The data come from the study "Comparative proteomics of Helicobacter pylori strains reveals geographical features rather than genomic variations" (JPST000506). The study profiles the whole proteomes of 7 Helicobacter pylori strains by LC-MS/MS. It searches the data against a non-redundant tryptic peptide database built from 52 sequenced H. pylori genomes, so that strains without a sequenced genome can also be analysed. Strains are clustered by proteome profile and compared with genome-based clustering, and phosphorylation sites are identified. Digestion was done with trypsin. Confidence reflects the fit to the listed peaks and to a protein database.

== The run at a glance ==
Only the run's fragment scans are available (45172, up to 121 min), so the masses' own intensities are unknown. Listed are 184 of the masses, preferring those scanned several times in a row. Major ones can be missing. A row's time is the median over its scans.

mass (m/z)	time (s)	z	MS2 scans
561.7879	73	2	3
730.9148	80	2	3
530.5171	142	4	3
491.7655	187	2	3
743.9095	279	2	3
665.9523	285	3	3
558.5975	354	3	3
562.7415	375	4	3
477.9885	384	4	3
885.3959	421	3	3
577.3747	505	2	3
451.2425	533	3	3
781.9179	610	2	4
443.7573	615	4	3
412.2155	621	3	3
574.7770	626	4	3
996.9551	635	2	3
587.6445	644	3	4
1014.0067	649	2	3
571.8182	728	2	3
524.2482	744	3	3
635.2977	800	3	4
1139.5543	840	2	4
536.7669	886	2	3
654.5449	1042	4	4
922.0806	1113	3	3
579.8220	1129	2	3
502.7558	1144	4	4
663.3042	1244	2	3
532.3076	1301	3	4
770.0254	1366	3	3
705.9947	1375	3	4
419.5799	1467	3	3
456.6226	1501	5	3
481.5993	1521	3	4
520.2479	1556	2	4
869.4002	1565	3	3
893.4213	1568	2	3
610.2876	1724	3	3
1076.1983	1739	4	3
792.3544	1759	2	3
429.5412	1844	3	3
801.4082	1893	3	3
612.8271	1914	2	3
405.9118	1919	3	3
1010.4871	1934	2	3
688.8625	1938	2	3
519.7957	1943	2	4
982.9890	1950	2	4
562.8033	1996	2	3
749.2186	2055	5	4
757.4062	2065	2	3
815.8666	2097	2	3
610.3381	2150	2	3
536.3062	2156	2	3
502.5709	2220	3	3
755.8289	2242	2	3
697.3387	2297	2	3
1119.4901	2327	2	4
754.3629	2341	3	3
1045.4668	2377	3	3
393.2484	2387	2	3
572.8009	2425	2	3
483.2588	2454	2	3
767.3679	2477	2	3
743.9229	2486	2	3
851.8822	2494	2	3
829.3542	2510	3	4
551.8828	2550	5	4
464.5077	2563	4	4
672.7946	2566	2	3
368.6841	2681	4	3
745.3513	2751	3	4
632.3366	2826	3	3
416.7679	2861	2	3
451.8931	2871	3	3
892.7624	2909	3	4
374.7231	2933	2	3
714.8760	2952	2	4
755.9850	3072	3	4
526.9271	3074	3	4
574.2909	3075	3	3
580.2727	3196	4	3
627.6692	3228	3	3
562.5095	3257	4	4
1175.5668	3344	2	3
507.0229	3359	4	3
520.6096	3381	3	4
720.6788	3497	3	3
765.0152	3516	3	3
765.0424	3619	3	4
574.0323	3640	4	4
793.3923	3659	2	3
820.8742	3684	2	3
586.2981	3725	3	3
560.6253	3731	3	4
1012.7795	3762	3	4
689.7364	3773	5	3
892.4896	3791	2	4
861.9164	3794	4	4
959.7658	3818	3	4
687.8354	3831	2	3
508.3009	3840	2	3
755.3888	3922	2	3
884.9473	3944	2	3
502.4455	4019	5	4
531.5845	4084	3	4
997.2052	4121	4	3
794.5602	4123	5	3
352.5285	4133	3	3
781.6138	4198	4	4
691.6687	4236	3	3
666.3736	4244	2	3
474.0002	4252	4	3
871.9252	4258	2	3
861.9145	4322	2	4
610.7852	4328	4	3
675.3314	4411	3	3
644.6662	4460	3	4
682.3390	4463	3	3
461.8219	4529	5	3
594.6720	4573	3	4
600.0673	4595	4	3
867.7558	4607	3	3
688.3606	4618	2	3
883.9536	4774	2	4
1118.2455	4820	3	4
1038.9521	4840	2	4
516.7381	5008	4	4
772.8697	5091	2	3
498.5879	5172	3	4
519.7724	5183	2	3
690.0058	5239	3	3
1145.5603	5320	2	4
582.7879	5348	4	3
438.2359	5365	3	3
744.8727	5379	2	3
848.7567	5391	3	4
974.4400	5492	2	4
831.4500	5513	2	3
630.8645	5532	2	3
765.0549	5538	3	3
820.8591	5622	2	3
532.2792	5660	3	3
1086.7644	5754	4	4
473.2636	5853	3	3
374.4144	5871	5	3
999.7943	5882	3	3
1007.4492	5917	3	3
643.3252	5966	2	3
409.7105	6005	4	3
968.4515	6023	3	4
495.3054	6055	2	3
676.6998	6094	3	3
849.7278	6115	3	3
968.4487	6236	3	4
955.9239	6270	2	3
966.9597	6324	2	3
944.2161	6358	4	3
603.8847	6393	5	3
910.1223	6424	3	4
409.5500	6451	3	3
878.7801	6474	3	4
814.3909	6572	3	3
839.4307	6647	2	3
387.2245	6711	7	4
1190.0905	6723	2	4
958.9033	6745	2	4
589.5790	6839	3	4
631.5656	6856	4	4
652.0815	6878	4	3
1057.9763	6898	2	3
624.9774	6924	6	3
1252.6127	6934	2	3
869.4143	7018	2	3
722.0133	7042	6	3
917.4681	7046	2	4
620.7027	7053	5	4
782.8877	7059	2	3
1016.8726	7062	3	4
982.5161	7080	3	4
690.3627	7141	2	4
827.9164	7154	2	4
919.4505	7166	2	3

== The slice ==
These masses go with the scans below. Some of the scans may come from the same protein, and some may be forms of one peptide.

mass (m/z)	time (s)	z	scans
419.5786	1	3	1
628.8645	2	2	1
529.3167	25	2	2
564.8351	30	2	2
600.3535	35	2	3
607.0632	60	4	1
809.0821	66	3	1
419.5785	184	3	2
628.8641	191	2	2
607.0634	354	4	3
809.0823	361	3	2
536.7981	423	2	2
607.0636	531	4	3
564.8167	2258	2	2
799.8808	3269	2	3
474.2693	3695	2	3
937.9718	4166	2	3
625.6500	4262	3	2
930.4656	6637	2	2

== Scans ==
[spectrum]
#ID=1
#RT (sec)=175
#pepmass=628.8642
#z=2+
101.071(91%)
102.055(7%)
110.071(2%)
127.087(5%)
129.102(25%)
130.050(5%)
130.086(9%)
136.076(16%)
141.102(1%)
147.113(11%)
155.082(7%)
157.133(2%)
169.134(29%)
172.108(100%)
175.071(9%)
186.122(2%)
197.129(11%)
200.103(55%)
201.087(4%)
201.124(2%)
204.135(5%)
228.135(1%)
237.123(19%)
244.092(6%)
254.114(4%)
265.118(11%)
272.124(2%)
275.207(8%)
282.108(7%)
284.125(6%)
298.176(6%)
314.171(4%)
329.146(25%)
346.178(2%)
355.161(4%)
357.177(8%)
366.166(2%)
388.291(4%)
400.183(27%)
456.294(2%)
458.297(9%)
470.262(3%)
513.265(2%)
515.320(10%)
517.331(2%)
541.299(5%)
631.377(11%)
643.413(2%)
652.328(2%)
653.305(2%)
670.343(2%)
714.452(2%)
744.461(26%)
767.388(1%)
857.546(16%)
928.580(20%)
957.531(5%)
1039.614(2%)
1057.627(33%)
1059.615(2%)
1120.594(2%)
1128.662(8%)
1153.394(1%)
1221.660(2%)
Top candidate: (cam)-AAEAIINELKK 0.85; or none of these 0.15
Protein: Chaperonin GroEL (groEL, P42383)
Labelled peaks:
y1: 147.11
y2: 275.21
y3: 388.29
y4: 517.33
y5: 631.38
y6: 744.46
y7: 857.55
y8: 928.58
y9: 1057.63
y10: 1128.66
b2: 200.10
b3: 329.15
b4: 400.18
b5: 513.27
y1-H2O: 129.10
y1-NH3: 130.09
y9-H2O: 1039.61
a1: 101.07
a2: 172.11
AE internal: 201.09
IN internal: 228.14
NE internal: 244.09
AEA-H2O internal: 254.11
AEA internal: 272.12
EAI internal: 314.17
INE internal: 357.18
IINE internal: 470.26
imm(E): 102.06

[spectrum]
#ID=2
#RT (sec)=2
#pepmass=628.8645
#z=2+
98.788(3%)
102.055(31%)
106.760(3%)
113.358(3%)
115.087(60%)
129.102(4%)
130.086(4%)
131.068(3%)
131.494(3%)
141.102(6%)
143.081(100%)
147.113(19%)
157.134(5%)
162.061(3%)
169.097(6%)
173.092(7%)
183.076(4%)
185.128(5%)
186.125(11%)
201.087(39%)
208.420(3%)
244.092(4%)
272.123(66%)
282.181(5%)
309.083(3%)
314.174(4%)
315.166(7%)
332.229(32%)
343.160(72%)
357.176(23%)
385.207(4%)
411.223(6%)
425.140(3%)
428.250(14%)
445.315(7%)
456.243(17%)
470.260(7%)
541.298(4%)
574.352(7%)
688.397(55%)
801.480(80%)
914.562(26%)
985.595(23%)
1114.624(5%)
Top candidate: AAEAIINELK(cam)K 0.90
Protein: Chaperonin GroEL (groEL, P42383)
Labelled peaks:
y1: 147.11
y2: 332.23
y3: 445.32
y4: 574.35
y5: 688.40
y6: 801.48
y7: 914.56
y8: 985.60
b2: 143.08
b3: 272.12
b4: 343.16
b5: 456.24
y1-H2O: 129.10
y1-NH3: 130.09
a2: 115.09
a4: 315.17
a5: 428.25
AI-CO internal: 157.13
AE-CO internal: 173.09
AE-H2O internal: 183.08
AI internal: 185.13
AE internal: 201.09
NE internal: 244.09
INE internal: 357.18
AEAI internal: 385.21
IINE internal: 470.26
imm(E): 102.06

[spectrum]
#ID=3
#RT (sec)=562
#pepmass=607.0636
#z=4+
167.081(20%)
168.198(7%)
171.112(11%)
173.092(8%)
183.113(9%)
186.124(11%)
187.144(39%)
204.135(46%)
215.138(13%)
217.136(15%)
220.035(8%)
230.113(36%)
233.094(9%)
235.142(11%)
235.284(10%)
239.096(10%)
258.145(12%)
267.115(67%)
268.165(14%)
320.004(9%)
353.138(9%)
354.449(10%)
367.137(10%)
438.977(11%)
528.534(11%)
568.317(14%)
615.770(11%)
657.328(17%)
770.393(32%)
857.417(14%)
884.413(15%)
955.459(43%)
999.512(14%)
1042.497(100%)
Top candidate: (cam)-VGGKEEITQVATISANSDHNIGK 0.25; or VGGK(cam)EEITQVATISANSDHNIGK 0.05; or none of these 0.70
Protein: Chaperonin GroEL (groEL, P42383), if the peptide is right
Labelled peaks under the best match:
y2: 204.14
y5: 568.32
y8: 884.41
y9: 955.46
y10: 1042.50
b6: 657.33
b7: 770.39
b9: 999.51
a2: 186.12
VA internal: 171.11
AT internal: 173.09
IT-CO internal: 187.14
IT internal: 215.14
TQ internal: 230.11
KE internal: 258.15
DHN internal: 367.14

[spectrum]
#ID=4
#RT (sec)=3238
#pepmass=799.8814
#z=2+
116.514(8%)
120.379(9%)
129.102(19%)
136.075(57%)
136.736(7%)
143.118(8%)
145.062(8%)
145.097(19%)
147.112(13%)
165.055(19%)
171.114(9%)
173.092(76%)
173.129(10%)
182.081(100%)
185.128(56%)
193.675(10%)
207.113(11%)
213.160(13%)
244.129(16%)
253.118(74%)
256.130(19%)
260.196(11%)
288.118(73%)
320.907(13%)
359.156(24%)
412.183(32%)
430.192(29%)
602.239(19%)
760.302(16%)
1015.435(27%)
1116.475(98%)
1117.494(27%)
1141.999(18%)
Top candidate: TADAAGDGTTTATVLAY 0.99
Protein: Chaperonin GroEL (groEL, P42383)
Labelled peaks:
y1: 182.08
y2: 253.12
b2: 173.09
b3: 288.12
b4: 359.16
b5: 430.19
b7: 602.24
b9: 760.30
b5-H2O: 412.18
b12-H2O: 1015.44
b13-H2O: 1116.48
a2: 145.10
LA internal: 185.13
VL internal: 213.16
imm(Y): 136.08

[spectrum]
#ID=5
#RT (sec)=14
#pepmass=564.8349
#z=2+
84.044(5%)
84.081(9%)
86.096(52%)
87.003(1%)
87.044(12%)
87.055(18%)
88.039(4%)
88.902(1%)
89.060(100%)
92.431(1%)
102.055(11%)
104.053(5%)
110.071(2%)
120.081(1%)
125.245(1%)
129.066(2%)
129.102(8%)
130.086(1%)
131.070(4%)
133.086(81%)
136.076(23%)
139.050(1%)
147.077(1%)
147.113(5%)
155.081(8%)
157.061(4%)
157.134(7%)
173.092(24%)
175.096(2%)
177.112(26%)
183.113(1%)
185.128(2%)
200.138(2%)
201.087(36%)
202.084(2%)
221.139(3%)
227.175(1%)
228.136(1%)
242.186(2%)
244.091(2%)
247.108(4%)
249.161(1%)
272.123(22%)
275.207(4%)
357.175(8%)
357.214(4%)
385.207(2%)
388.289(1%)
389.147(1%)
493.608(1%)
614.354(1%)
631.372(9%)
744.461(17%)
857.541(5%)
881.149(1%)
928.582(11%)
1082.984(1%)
Relative to scan 1, this peptide measures about 128.06 Da lighter. Recurring here: scan 1's y1, y2, y3, y5, y6, y7 and y8. Moved by the same mass: scan 1's b3 to 201.09 (b2 here), b4 to 272.12 (b3 here), b5 to 385.21 (b4 here).
Top candidate: AEAIINELKK 0.99
Protein: Chaperonin GroEL (groEL, P42383)
Labelled peaks:
y1: 147.11
y2: 275.21
y3: 388.29
y5: 631.37
y6: 744.46
y7: 857.54
y8: 928.58
b2: 201.09
b3: 272.12
b4: 385.21
y1-H2O: 129.10
y1-NH3: 130.09
y5-NH3: 614.35
a2: 173.09
a4: 357.21
INE internal: 357.18
imm(E-H2O): 84.04
imm(K-NH3): 84.08
imm(L/I): 86.10
imm(N): 87.06
imm(E): 102.06

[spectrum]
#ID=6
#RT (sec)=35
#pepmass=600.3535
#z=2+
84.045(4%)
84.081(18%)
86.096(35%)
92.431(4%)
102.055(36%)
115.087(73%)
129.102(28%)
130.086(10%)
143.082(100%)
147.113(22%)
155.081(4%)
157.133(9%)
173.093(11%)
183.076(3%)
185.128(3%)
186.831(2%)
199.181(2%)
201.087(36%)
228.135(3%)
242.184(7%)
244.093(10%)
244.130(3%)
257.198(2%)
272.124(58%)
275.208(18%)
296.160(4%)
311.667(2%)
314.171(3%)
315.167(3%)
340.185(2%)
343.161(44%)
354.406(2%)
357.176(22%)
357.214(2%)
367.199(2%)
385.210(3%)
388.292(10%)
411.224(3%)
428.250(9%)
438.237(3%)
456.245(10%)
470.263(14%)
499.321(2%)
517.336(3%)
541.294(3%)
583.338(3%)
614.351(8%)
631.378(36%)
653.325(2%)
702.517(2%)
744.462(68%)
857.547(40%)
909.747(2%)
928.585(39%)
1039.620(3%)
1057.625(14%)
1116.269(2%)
Relative to scan 1, the neutral mass is about 57.02 Da lighter. Shared peaks include that scan's y2, y3, y4, y5, y6, y7, y8 and y9. Shifted by that mass: that scan's b2 to 143.08, b3 to 272.12, b4 to 343.16, b5 to 456.25.
Top candidate: AAEAIINELKK 0.99
Protein: Chaperonin GroEL (groEL, P42383)
Labelled peaks:
y1: 147.11
y2: 275.21
y3: 388.29
y4: 517.34
y5: 631.38
y6: 744.46
y7: 857.55
y8: 928.59
y9: 1057.63
b2: 143.08
b3: 272.12
b4: 343.16
b5: 456.25
y1-H2O: 129.10
y1-NH3: 130.09
y2-H2O: 257.20
y4-H2O: 499.32
y5-NH3: 614.35
y9-H2O: 1039.62
b5-H2O: 438.24
a2: 115.09
a3: 244.13
a4: 315.17
a5: 428.25
AI-CO internal: 157.13
AE-CO internal: 173.09
AE-H2O internal: 183.08
AI internal: 185.13
AE internal: 201.09
IN internal: 228.14
LK internal: 242.18
NE internal: 244.09
EAI-H2O internal: 296.16
EAI internal: 314.17
INE internal: 357.18
AEAI internal: 385.21
IINE internal: 470.26
imm(E-H2O): 84.05
imm(K-NH3): 84.08
imm(L/I): 86.10
imm(E): 102.06

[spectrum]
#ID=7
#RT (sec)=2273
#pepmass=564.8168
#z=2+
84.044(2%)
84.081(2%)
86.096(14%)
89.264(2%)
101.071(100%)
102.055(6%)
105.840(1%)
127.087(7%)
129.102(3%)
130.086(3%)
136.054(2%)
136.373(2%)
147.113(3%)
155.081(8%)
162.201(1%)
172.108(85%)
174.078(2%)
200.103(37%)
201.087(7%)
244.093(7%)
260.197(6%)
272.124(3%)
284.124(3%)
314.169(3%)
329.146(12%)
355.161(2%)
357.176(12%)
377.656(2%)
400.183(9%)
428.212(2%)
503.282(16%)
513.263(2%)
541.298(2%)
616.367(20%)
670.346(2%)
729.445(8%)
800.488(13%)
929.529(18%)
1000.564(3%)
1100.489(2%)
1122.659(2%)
Relative to scan 1, this peptide measures about 128.09 Da lighter. Shared peaks include scan 1's b2, b3, b4, b5 and y1. Moved by the same mass: scan 1's y3 to 260.20 (y2 here), y5 to 503.28 (y4 here), y6 to 616.37 (y5 here), y7 to 729.45 (y6 here), y8 to 800.49 (y7 here).
Top candidate: (cam)-AAEAIINELK 0.85; or none of these 0.15
Protein: Chaperonin GroEL (groEL, P42383)
Labelled peaks:
y1: 147.11
y2: 260.20
y4: 503.28
y5: 616.37
y6: 729.45
y7: 800.49
y8: 929.53
y9: 1000.56
b2: 200.10
b3: 329.15
b4: 400.18
b5: 513.26
y1-H2O: 129.10
y1-NH3: 130.09
a1: 101.07
a2: 172.11
AE internal: 201.09
NE internal: 244.09
AEA internal: 272.12
EAI internal: 314.17
INE internal: 357.18
imm(E-H2O): 84.04
imm(K-NH3): 84.08
imm(L/I): 86.10
imm(E): 102.06

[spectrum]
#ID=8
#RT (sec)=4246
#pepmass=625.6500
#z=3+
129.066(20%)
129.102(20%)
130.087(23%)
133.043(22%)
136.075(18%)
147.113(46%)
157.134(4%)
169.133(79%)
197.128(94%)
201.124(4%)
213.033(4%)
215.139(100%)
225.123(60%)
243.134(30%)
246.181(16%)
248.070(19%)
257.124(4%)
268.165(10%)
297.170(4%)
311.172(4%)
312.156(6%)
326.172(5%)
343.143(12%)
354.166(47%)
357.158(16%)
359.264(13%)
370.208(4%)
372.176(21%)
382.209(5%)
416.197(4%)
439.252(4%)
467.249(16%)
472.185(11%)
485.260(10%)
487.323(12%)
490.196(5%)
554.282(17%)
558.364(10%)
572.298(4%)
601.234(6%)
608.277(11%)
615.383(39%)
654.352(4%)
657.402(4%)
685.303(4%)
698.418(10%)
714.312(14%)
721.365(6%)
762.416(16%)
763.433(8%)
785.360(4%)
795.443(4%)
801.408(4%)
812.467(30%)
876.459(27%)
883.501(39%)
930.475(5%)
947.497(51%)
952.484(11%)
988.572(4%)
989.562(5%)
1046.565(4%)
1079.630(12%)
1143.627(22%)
Top candidate: EIELSC(cam)PVANM(ox)GAQLVK 0.99
Protein: Chaperonin GroEL (groEL, P42383)
Labelled peaks:
y1: 147.11
y2: 246.18
y3: 359.26
y4: 487.32
y5: 558.36
y6: 615.38
y7: 762.42
y8: 876.46
y9: 947.50
y10: 1046.57
y11: 1143.63
b2: 243.13
b3: 372.18
b4: 485.26
y1-H2O: 129.10
y1-NH3: 130.09
y7-CH4SO: 698.42
y8-CH4SO: 812.47
y9-CH4SO: 883.50
y9-NH3: 930.48
b2-H2O: 225.12
b3-H2O: 354.17
b4-H2O: 467.25
b5-H2O: 554.28
b6-H2O: 714.31
a2: 215.14
GA internal: 129.07
PV-CO internal: 169.13
PV internal: 197.13
LS internal: 201.12
SC(cam) internal: 248.07
GAQ internal: 257.12
PVA internal: 268.17
C(cam)PV internal: 357.16
GAQL internal: 370.21
PVAN internal: 382.21
ELSC(cam) internal: 490.20
imm(C(cam)): 133.04

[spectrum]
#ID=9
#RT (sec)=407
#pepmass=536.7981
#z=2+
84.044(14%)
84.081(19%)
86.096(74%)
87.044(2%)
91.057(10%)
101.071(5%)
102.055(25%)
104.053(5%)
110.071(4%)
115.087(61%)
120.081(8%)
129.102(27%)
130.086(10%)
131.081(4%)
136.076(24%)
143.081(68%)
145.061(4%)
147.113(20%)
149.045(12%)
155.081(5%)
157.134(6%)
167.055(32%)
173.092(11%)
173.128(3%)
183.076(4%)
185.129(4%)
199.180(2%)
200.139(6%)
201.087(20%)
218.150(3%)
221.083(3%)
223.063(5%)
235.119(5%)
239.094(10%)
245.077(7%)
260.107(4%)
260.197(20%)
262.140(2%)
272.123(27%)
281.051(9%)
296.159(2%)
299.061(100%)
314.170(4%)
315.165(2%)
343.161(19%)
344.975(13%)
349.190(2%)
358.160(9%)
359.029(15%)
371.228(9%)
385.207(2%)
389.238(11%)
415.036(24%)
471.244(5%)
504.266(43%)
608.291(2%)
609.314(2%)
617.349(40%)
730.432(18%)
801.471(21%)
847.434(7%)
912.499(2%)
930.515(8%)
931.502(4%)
Relative to scan 6, the neutral mass is about 127.11 Da lighter. Shared peaks include scan 6's b2, b3, b4 and y1. Moved by the same mass: that scan's y5 to 504.27 (y4 here), y6 to 617.35 (y5 here), y7 to 730.43 (y6 here), y8 to 801.47 (y7 here), y9 to 930.52 (y8 here).
Top candidate: AAEAIIN(deam)ELK 0.99
Protein: Chaperonin GroEL (groEL, P42383)
Labelled peaks:
y1: 147.11
y2: 260.20
y3: 389.24
y4: 504.27
y5: 617.35
y6: 730.43
y7: 801.47
y8: 930.52
b2: 143.08
b3: 272.12
b4: 343.16
y1-H2O: 129.10
y1-NH3: 130.09
y3-H2O: 371.23
y8-H2O: 912.50
a2: 115.09
a4: 315.17
AI-CO internal: 157.13
AE-CO internal: 173.09
AE-H2O internal: 183.08
AI internal: 185.13
AE internal: 201.09
N(deam)E internal: 245.08
EAI-H2O internal: 296.16
EAI internal: 314.17
IN(deam)E internal: 358.16
AEAI internal: 385.21
IIN(deam)E internal: 471.24
imm(E-H2O): 84.04
imm(K-NH3): 84.08
imm(L/I): 86.10
imm(E): 102.06

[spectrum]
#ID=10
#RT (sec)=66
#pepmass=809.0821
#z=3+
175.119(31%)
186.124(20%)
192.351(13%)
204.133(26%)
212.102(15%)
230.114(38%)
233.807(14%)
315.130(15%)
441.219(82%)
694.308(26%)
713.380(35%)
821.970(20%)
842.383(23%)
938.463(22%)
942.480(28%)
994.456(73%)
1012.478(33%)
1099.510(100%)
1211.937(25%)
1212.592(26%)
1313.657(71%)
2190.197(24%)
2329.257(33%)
Top candidate: VGGKEEITQVATISANSDH(cam)NIGK 0.30; or VGGKEEITQVATISANSD(cam)HNIGK 0.10; or none of these 0.60
Protein: Chaperonin GroEL (groEL, P42383), if the peptide is right
Labelled peaks under the best match:
y2: 204.13
y9: 1012.48
y10: 1099.51
y11: 1212.59
b7: 713.38
b9: 942.48
a3: 186.12
TQ-H2O internal: 212.10
TQ internal: 230.11

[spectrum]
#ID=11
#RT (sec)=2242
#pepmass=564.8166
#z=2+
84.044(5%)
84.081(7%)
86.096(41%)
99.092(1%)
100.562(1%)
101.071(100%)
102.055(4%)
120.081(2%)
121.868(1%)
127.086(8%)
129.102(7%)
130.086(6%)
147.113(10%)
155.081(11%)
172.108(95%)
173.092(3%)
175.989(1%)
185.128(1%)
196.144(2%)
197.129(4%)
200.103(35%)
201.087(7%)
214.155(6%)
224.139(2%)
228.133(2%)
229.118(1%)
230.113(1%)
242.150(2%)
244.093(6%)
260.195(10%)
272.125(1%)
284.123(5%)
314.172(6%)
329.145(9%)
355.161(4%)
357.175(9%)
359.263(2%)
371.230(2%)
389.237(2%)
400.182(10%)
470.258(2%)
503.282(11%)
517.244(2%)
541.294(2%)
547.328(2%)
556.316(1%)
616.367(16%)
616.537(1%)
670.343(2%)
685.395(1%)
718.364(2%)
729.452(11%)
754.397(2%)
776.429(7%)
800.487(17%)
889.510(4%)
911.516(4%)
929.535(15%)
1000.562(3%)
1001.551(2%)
Same precursor as scan 7. Shared peaks include that scan's y1, y2, y4, y5, y6, y7, y8 and y9.
Top candidate: (cam)-AAEAIINELK 0.85; or none of these 0.15
Protein: Chaperonin GroEL (groEL, P42383)
Labelled peaks:
y1: 147.11
y2: 260.20
y3: 389.24
y4: 503.28
y5: 616.37
y6: 729.45
y7: 800.49
y8: 929.54
y9: 1000.56
b2: 200.10
b3: 329.15
b4: 400.18
y1-H2O: 129.10
y1-NH3: 130.09
y3-H2O: 371.23
y8-H2O: 911.52
a1: 101.07
a2: 172.11
AE-CO internal: 173.09
AI internal: 185.13
AE internal: 201.09
IN internal: 228.13
NE internal: 244.09
AEA internal: 272.13
EAI internal: 314.17
INE internal: 357.18
IINE internal: 470.26
imm(E-H2O): 84.04
imm(K-NH3): 84.08
imm(L/I): 86.10
imm(E): 102.06

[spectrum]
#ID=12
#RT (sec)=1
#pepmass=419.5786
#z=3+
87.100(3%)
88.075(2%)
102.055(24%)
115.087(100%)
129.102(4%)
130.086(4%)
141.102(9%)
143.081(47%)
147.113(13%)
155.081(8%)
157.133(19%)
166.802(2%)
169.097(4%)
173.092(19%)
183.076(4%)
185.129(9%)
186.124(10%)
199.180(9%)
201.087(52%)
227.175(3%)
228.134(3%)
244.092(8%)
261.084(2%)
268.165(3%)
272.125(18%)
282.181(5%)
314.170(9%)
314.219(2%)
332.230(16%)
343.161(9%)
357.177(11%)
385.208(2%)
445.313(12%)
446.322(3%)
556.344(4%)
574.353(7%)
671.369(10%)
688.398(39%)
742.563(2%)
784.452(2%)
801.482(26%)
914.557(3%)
Same neutral mass as scan 2, in a different charge state and at about the same time. Shared peaks include that scan's b3, b4, y1, y2, y3, y4, y5 and y6.
Top candidate: AAEAIINELK(cam)K 0.90
Protein: Chaperonin GroEL (groEL, P42383)
Labelled peaks:
y1: 147.11
y2: 332.23
y3: 445.31
y4: 574.35
y5: 688.40
y6: 801.48
b2: 143.08
b3: 272.13
b4: 343.16
y1-H2O: 129.10
y1-NH3: 130.09
y2-H2O: 314.22
y4-H2O: 556.34
y5-NH3: 671.37
y6-NH3: 784.45
a2: 115.09
AI-CO internal: 157.13
AE-CO internal: 173.09
AE-H2O internal: 183.08
AI internal: 185.13
II-CO internal: 199.18
AE internal: 201.09
II internal: 227.18
IN internal: 228.13
NE internal: 244.09
EAI internal: 314.17
INE internal: 357.18
AEAI internal: 385.21
imm(E): 102.06

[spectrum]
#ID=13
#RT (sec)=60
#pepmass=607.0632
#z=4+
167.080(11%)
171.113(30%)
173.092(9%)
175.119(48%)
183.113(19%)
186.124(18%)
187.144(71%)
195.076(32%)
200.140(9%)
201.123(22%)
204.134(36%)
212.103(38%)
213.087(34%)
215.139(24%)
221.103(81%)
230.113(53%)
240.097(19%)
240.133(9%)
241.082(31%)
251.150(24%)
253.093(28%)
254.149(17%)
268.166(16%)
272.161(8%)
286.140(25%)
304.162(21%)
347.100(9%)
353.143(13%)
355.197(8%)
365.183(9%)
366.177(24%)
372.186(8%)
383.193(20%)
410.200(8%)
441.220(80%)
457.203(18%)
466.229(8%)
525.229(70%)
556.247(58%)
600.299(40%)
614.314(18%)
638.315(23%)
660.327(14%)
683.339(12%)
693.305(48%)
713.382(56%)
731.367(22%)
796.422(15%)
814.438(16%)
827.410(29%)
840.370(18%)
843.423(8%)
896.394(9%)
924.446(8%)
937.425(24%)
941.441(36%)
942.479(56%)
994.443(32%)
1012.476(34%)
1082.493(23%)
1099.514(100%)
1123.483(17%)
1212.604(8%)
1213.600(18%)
Top candidate: VGGKEEITQVATISANSDH(cam)NIGK 0.50; or VGGKEEITQVATISANSD(cam)HNIGK 0.15; or none of these 0.35
Protein: Chaperonin GroEL (groEL, P42383), if the peptide is right
Labelled peaks under the best match:
y2: 204.13
y7: 827.41
y8: 941.44
y9: 1012.48
y10: 1099.51
y11: 1212.60
b6: 600.30
b7: 713.38
b8: 814.44
b9: 942.48
b17 2+: 843.42
y10-NH3: 1082.49
b8-H2O: 796.42
a3: 186.12
VAT-H2O internal: 254.15
VAT internal: 272.16
GGKE internal: 372.19

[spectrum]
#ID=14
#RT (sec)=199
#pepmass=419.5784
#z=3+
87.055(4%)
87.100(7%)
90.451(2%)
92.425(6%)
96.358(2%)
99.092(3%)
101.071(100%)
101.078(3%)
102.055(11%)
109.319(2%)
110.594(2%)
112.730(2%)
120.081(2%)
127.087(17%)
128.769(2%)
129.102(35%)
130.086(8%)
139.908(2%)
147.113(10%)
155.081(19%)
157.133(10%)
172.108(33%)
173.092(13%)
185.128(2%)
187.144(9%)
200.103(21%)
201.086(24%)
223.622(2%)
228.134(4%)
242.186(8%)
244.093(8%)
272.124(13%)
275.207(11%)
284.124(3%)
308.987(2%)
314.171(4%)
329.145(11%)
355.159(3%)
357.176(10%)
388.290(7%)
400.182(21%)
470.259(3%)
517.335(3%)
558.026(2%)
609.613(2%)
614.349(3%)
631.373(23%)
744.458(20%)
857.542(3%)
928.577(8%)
The same neutral mass as scan 1, at another charge and at about the same time. The peaks in common include that scan's y1, y2, y3, y4, y5, y6, y7 and y8.
Top candidate: (cam)-AAEAIINELKK 0.70; or none of these 0.30
Protein: Chaperonin GroEL (groEL, P42383), if the peptide is right
Labelled peaks:
y1: 147.11
y2: 275.21
y3: 388.29
y4: 517.34
y5: 631.37
y6: 744.46
y7: 857.54
y8: 928.58
b2: 200.10
b3: 329.15
b4: 400.18
y1-H2O: 129.10
y1-NH3: 130.09
y5-NH3: 614.35
a1: 101.07
a2: 172.11
AI-CO internal: 157.13
AE-CO internal: 173.09
AI internal: 185.13
AE internal: 201.09
IN internal: 228.13
LK internal: 242.19
NE internal: 244.09
AEA internal: 272.12
EAI internal: 314.17
INE internal: 357.18
IINE internal: 470.26
imm(N): 87.06
imm(E): 102.06

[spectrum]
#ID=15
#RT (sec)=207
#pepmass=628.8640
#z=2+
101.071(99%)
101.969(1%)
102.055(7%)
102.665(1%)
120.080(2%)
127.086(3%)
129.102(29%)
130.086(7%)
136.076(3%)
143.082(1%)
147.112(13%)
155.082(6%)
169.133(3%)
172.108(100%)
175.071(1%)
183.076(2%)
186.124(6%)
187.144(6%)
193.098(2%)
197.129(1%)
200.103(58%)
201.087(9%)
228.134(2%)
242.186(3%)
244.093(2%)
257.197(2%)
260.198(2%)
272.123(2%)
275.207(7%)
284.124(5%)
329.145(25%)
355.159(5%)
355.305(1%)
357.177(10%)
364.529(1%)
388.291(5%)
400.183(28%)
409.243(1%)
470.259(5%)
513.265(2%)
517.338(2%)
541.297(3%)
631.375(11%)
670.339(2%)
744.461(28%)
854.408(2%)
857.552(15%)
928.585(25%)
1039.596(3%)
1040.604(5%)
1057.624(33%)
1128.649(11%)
Same precursor as scan 1. Recurring here: that scan's y2, y3, y4, y5, y6, y7, y8 and y9.
Top candidate: (cam)-AAEAIINELKK 0.65; or none of these 0.35
Protein: Chaperonin GroEL (groEL, P42383), if the peptide is right
Labelled peaks:
y1: 147.11
y2: 275.21
y3: 388.29
y4: 517.34
y5: 631.38
y6: 744.46
y7: 857.55
y8: 928.59
y9: 1057.62
b2: 200.10
b3: 329.15
b4: 400.18
b5: 513.27
y1-H2O: 129.10
y1-NH3: 130.09
y2-H2O: 257.20
y9-NH3: 1040.60
a1: 101.07
a2: 172.11
AE-H2O internal: 183.08
AE internal: 201.09
IN internal: 228.13
LK internal: 242.19
NE internal: 244.09
AEA internal: 272.12
INE internal: 357.18
IINE internal: 470.26
imm(E): 102.06

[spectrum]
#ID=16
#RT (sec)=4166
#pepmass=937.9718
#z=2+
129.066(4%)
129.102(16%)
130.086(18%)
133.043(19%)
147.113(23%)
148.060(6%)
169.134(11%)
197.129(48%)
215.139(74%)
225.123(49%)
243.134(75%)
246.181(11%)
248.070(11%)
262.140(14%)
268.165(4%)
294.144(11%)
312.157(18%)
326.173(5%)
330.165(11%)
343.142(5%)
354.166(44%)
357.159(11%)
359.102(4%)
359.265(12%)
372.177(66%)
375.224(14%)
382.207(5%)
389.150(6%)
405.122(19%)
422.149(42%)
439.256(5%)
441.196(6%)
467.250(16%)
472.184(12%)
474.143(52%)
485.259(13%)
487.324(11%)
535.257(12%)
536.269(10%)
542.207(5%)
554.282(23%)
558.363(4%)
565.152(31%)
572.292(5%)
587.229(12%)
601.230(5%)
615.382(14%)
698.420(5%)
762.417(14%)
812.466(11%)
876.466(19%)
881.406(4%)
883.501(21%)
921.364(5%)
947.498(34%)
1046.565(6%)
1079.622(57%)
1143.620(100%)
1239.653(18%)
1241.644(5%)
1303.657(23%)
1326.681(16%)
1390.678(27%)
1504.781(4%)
Same neutral mass as scan 8, in a different charge state. The peaks in common include that scan's y4, y5, y6, y7, y8, y9, y10 and y11.
Top candidate: EIELSC(cam)PVANM(ox)GAQLVK 0.99
Protein: Chaperonin GroEL (groEL, P42383)
Labelled peaks:
y1: 147.11
y2: 246.18
y3: 359.27
y4: 487.32
y5: 558.36
y6: 615.38
y7: 762.42
y8: 876.47
y9: 947.50
y10: 1046.57
y11: 1143.62
y12: 1303.66
y13: 1390.68
b2: 243.13
b3: 372.18
b4: 485.26
b5: 572.29
y1-H2O: 129.10
y1-NH3: 130.09
y7-CH4SO: 698.42
y8-CH4SO: 812.47
y9-CH4SO: 883.50
y11-CH4SO: 1079.62
y12-CH4SO: 1239.65
y13-CH4SO: 1326.68
b2-H2O: 225.12
b3-H2O: 354.17
b4-H2O: 467.25
b5-H2O: 554.28
a2: 215.14
GA internal: 129.07
PV-CO internal: 169.13
PV internal: 197.13
SC(cam) internal: 248.07
PVA internal: 268.17
ELS-H2O internal: 312.16
ELS internal: 330.17
C(cam)PV internal: 357.16
PVAN internal: 382.21
imm(C(cam)): 133.04

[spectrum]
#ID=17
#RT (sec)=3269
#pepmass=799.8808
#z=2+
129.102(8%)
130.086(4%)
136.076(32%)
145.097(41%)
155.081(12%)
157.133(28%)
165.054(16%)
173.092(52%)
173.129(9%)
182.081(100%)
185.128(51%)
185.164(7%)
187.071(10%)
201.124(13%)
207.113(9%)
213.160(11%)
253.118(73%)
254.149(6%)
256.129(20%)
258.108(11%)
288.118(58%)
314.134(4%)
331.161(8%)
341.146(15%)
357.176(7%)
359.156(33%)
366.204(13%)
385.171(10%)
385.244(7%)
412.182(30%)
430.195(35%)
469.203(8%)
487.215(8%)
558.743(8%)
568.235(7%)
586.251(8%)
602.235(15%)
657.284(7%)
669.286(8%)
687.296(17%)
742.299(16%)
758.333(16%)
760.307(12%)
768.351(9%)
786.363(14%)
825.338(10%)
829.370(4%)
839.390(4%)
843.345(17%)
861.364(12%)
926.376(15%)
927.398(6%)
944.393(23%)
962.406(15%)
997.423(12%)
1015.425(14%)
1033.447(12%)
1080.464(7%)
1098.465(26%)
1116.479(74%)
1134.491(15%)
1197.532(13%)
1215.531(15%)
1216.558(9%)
Same precursor as scan 4. Shared peaks include that scan's b2, b3, b4, b5, b7, b9, y1 and y2.
Top candidate: TADAAGDGTTTATVLAY 0.99
Protein: Chaperonin GroEL (groEL, P42383)
Labelled peaks:
y1: 182.08
y2: 253.12
y3: 366.20
b2: 173.09
b3: 288.12
b4: 359.16
b5: 430.20
b6: 487.22
b7: 602.24
b9: 760.31
b10: 861.36
b11: 962.41
b12: 1033.45
b13: 1134.49
b2-H2O: 155.08
b4-H2O: 341.15
b5-H2O: 412.18
b6-H2O: 469.20
b9-H2O: 742.30
b10-H2O: 843.35
b11-H2O: 944.39
b12-H2O: 1015.43
b13-H2O: 1116.48
a2: 145.10
a4: 331.16
LA-CO internal: 157.13
TV-CO internal: 173.13
LA internal: 185.13
VL-CO internal: 185.16
AD internal: 187.07
TV internal: 201.12
VL internal: 213.16
ADA internal: 258.11
ATVL internal: 385.24
imm(Y): 136.08

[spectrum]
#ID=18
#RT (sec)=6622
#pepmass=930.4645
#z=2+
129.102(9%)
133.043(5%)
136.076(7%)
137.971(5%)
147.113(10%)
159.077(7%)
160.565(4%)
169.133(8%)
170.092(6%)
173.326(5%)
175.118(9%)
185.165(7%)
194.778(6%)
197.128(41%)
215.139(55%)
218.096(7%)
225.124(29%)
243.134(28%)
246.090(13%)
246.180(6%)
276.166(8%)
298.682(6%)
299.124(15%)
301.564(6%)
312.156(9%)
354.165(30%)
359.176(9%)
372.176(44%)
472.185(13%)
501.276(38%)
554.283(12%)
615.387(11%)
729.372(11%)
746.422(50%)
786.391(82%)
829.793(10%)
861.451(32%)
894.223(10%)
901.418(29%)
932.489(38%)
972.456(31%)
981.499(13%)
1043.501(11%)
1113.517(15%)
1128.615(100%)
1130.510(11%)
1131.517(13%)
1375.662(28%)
Compared with scan 8, this peptide measures about 15.01 Da lighter. Shared peaks include that scan's b2, b3, y1, y2 and y6. Shifted by that mass: that scan's y8 to 861.45, y9 to 932.49, y11 to 1128.62.
Top candidate: EIELSC(cam)PVAN(deam)MGAQLVK 0.99
Protein: Chaperonin GroEL (groEL, P42383)
Labelled peaks:
y1: 147.11
y2: 246.18
y6: 615.39
y7: 746.42
y8: 861.45
y9: 932.49
y11: 1128.62
y13: 1375.66
b2: 243.13
b3: 372.18
y1-H2O: 129.10
b2-H2O: 225.12
b3-H2O: 354.17
b5-H2O: 554.28
a2: 215.14
PV-CO internal: 169.13
PV internal: 197.13
imm(C(cam)): 133.04

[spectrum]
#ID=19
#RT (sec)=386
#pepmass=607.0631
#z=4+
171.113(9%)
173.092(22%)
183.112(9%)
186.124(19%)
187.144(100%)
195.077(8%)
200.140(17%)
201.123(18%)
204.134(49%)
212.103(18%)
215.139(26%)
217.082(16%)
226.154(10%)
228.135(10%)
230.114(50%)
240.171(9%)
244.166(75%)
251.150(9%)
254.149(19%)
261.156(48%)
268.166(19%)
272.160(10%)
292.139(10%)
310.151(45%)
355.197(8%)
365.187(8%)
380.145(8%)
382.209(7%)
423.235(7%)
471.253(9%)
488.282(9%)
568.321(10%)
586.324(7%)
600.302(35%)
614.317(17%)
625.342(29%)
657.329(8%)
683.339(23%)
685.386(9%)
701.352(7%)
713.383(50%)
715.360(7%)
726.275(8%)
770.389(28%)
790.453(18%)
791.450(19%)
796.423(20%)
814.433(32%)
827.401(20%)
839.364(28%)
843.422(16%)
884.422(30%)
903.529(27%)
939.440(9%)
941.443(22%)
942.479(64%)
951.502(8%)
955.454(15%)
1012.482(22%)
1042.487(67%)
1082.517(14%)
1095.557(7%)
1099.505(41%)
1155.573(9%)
Top candidate: no confident match

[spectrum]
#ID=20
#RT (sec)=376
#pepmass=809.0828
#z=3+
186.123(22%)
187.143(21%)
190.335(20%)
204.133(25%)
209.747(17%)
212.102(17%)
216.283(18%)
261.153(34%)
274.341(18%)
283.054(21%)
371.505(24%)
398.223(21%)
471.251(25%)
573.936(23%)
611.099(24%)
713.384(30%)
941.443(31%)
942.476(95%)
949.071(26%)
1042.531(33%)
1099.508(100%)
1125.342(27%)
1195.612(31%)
Top candidate: VGGKEEITQVATISANSDH(cam)NIGK 0.25; or VGGKEEITQVATISANSD(cam)HNIGK 0.05; or VGGKEEITQVATISANSDHNIGK(cam) 0.05; or none of these 0.65
Protein: Chaperonin GroEL (groEL, P42383), if the peptide is right
Labelled peaks under the best match:
y2: 204.13
y8: 941.44
y10: 1099.51
y19 2+: 1042.53
b5: 471.25
b7: 713.38
b9: 942.48
b12-H2O: 1195.61
a3: 186.12

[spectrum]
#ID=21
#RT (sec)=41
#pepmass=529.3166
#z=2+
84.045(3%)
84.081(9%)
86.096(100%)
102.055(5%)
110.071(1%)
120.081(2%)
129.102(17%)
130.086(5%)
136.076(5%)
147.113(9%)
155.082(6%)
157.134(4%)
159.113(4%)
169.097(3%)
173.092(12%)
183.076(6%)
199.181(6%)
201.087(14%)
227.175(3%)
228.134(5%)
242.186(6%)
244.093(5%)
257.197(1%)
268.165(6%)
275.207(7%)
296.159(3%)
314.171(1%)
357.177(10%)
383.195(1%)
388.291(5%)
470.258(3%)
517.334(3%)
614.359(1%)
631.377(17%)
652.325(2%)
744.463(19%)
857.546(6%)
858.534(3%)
Against scan 5, this peptide measures about 71.04 Da lighter. The peaks in common include scan 5's y1, y2, y3, y5, y6 and y7. Shifted by that mass: scan 5's b3 to 201.09 (b2 here), b4 to 314.17 (b3 here).
Top candidate: EAIINELKK 0.99
Protein: Chaperonin GroEL (groEL, P42383)
Labelled peaks:
y1: 147.11
y2: 275.21
y3: 388.29
y4: 517.33
y5: 631.38
y6: 744.46
y7: 857.55
b2: 201.09
b3: 314.17
y1-H2O: 129.10
y1-NH3: 130.09
y2-H2O: 257.20
b2-H2O: 183.08
b3-H2O: 296.16
b6-H2O: 652.33
a1: 102.06
a2: 173.09
II-CO internal: 199.18
II internal: 227.18
IN internal: 228.13
LK internal: 242.19
NE internal: 244.09
INE internal: 357.18
IINE internal: 470.26
imm(E-H2O): 84.05
imm(K-NH3): 84.08
imm(L/I): 86.10

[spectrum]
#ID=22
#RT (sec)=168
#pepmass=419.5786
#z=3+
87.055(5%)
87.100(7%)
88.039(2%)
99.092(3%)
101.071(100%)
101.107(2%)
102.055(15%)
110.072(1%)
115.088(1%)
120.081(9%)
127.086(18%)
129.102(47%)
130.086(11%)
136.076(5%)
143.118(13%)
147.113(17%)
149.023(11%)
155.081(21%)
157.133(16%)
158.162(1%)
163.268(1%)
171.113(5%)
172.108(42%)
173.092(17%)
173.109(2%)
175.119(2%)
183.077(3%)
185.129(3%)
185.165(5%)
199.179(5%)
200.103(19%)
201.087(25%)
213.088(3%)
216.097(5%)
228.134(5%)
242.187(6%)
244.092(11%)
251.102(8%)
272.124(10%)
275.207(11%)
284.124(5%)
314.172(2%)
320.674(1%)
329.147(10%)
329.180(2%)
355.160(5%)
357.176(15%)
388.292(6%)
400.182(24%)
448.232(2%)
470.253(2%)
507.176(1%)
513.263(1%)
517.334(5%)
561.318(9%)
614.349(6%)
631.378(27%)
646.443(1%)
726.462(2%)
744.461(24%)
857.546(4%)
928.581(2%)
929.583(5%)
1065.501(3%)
The same neutral mass as scan 1, in a different charge state and at about the same time. Recurring here: scan 1's y1, y2, y3, y4, y5, y6, y7 and y8.
Top candidate: (cam)-AAEAIINELKK 0.70; or none of these 0.30
Protein: Chaperonin GroEL (groEL, P42383), if the peptide is right
Labelled peaks:
y1: 147.11
y2: 275.21
y3: 388.29
y4: 517.33
y5: 631.38
y6: 744.46
y7: 857.55
y8: 928.58
b2: 200.10
b3: 329.15
b4: 400.18
b5: 513.26
y1-H2O: 129.10
y1-NH3: 130.09
y5-NH3: 614.35
a1: 101.07
a2: 172.11
AI-CO internal: 157.13
AE-CO internal: 173.09
AE-H2O internal: 183.08
AI internal: 185.13
AE internal: 201.09
NE-CO internal: 216.10
IN internal: 228.13
LK internal: 242.19
NE internal: 244.09
AEA internal: 272.12
EAI internal: 314.17
INE internal: 357.18
imm(N): 87.06
imm(K): 101.11
imm(E): 102.06

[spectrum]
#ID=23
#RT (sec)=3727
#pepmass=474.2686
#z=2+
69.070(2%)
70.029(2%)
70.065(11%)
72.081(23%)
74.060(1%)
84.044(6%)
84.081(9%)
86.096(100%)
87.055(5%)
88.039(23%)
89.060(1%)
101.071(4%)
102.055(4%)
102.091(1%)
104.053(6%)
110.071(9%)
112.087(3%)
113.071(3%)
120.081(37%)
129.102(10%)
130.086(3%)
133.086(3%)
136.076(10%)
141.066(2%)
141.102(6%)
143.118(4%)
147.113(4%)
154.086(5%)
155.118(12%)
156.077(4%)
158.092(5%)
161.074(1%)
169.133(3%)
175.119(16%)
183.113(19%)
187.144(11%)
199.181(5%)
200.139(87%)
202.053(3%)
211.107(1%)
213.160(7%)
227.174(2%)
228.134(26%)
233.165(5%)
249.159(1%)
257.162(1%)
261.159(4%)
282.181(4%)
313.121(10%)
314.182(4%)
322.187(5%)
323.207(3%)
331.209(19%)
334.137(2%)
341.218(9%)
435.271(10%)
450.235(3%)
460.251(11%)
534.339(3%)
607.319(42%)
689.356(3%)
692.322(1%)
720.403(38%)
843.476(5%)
Top candidate: NLLFEGVR 0.99
Protein: Chaperonin GroEL (groEL, P42383)
Labelled peaks:
y1: 175.12
y3: 331.21
y4: 460.25
y5: 607.32
y6: 720.40
b2: 228.13
b3: 341.22
y1-NH3: 158.09
y2-NH3: 257.16
y3-NH3: 314.18
b2-NH3: 211.11
b3-H2O: 323.21
a1: 87.06
a2: 200.14
LL-CO internal: 199.18
LL internal: 227.17
LF-CO internal: 233.17
LF internal: 261.16
FEG internal: 334.14
imm(V): 72.08
imm(E-H2O): 84.04
imm(L/I): 86.10
imm(E): 102.06
imm(R-NH3): 112.09
imm(F): 120.08

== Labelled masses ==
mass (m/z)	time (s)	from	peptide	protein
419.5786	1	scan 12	AAEAIINELK(cam)K	groEL
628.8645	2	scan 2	AAEAIINELK(cam)K	groEL
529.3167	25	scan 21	EAIINELKK	groEL
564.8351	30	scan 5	AEAIINELKK	groEL
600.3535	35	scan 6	AAEAIINELKK	groEL
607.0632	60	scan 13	VGGKEEITQVATISANSDH(cam)NIGK (uncertain)	groEL, if the peptide is right
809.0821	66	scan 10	VGGKEEITQVATISANSDH(cam)NIGK (only a guess)	groEL, if the peptide is right
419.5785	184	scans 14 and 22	(cam)-AAEAIINELKK (uncertain)	groEL, if the peptide is right
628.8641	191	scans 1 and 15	(cam)-AAEAIINELKK	groEL
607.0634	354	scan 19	no label	-
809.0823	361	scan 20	VGGKEEITQVATISANSDH(cam)NIGK (only a guess)	groEL, if the peptide is right
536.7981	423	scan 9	AAEAIIN(deam)ELK	groEL
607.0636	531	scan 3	(cam)-VGGKEEITQVATISANSDHNIGK (only a guess)	groEL, if the peptide is right
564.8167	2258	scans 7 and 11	(cam)-AAEAIINELK	groEL
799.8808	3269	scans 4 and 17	TADAAGDGTTTATVLAY	groEL
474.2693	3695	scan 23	NLLFEGVR	groEL
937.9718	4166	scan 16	EIELSC(cam)PVANM(ox)GAQLVK	groEL
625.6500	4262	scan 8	EIELSC(cam)PVANM(ox)GAQLVK	groEL
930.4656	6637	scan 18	EIELSC(cam)PVAN(deam)MGAQLVK	groEL

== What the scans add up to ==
- Scans 1, 2, 4, 5, 6, 7, 8, 9, 11, 12, 16, 17, 18, 21 and 23: 7 peptides of Chaperonin GroEL (groEL, P42383). These scans cover residues 13-20, 58-74, 80-96 and 122-132 of its 546 residues. Scans 3, 10, 13, 14, 15, 20 and 22 may belong here too.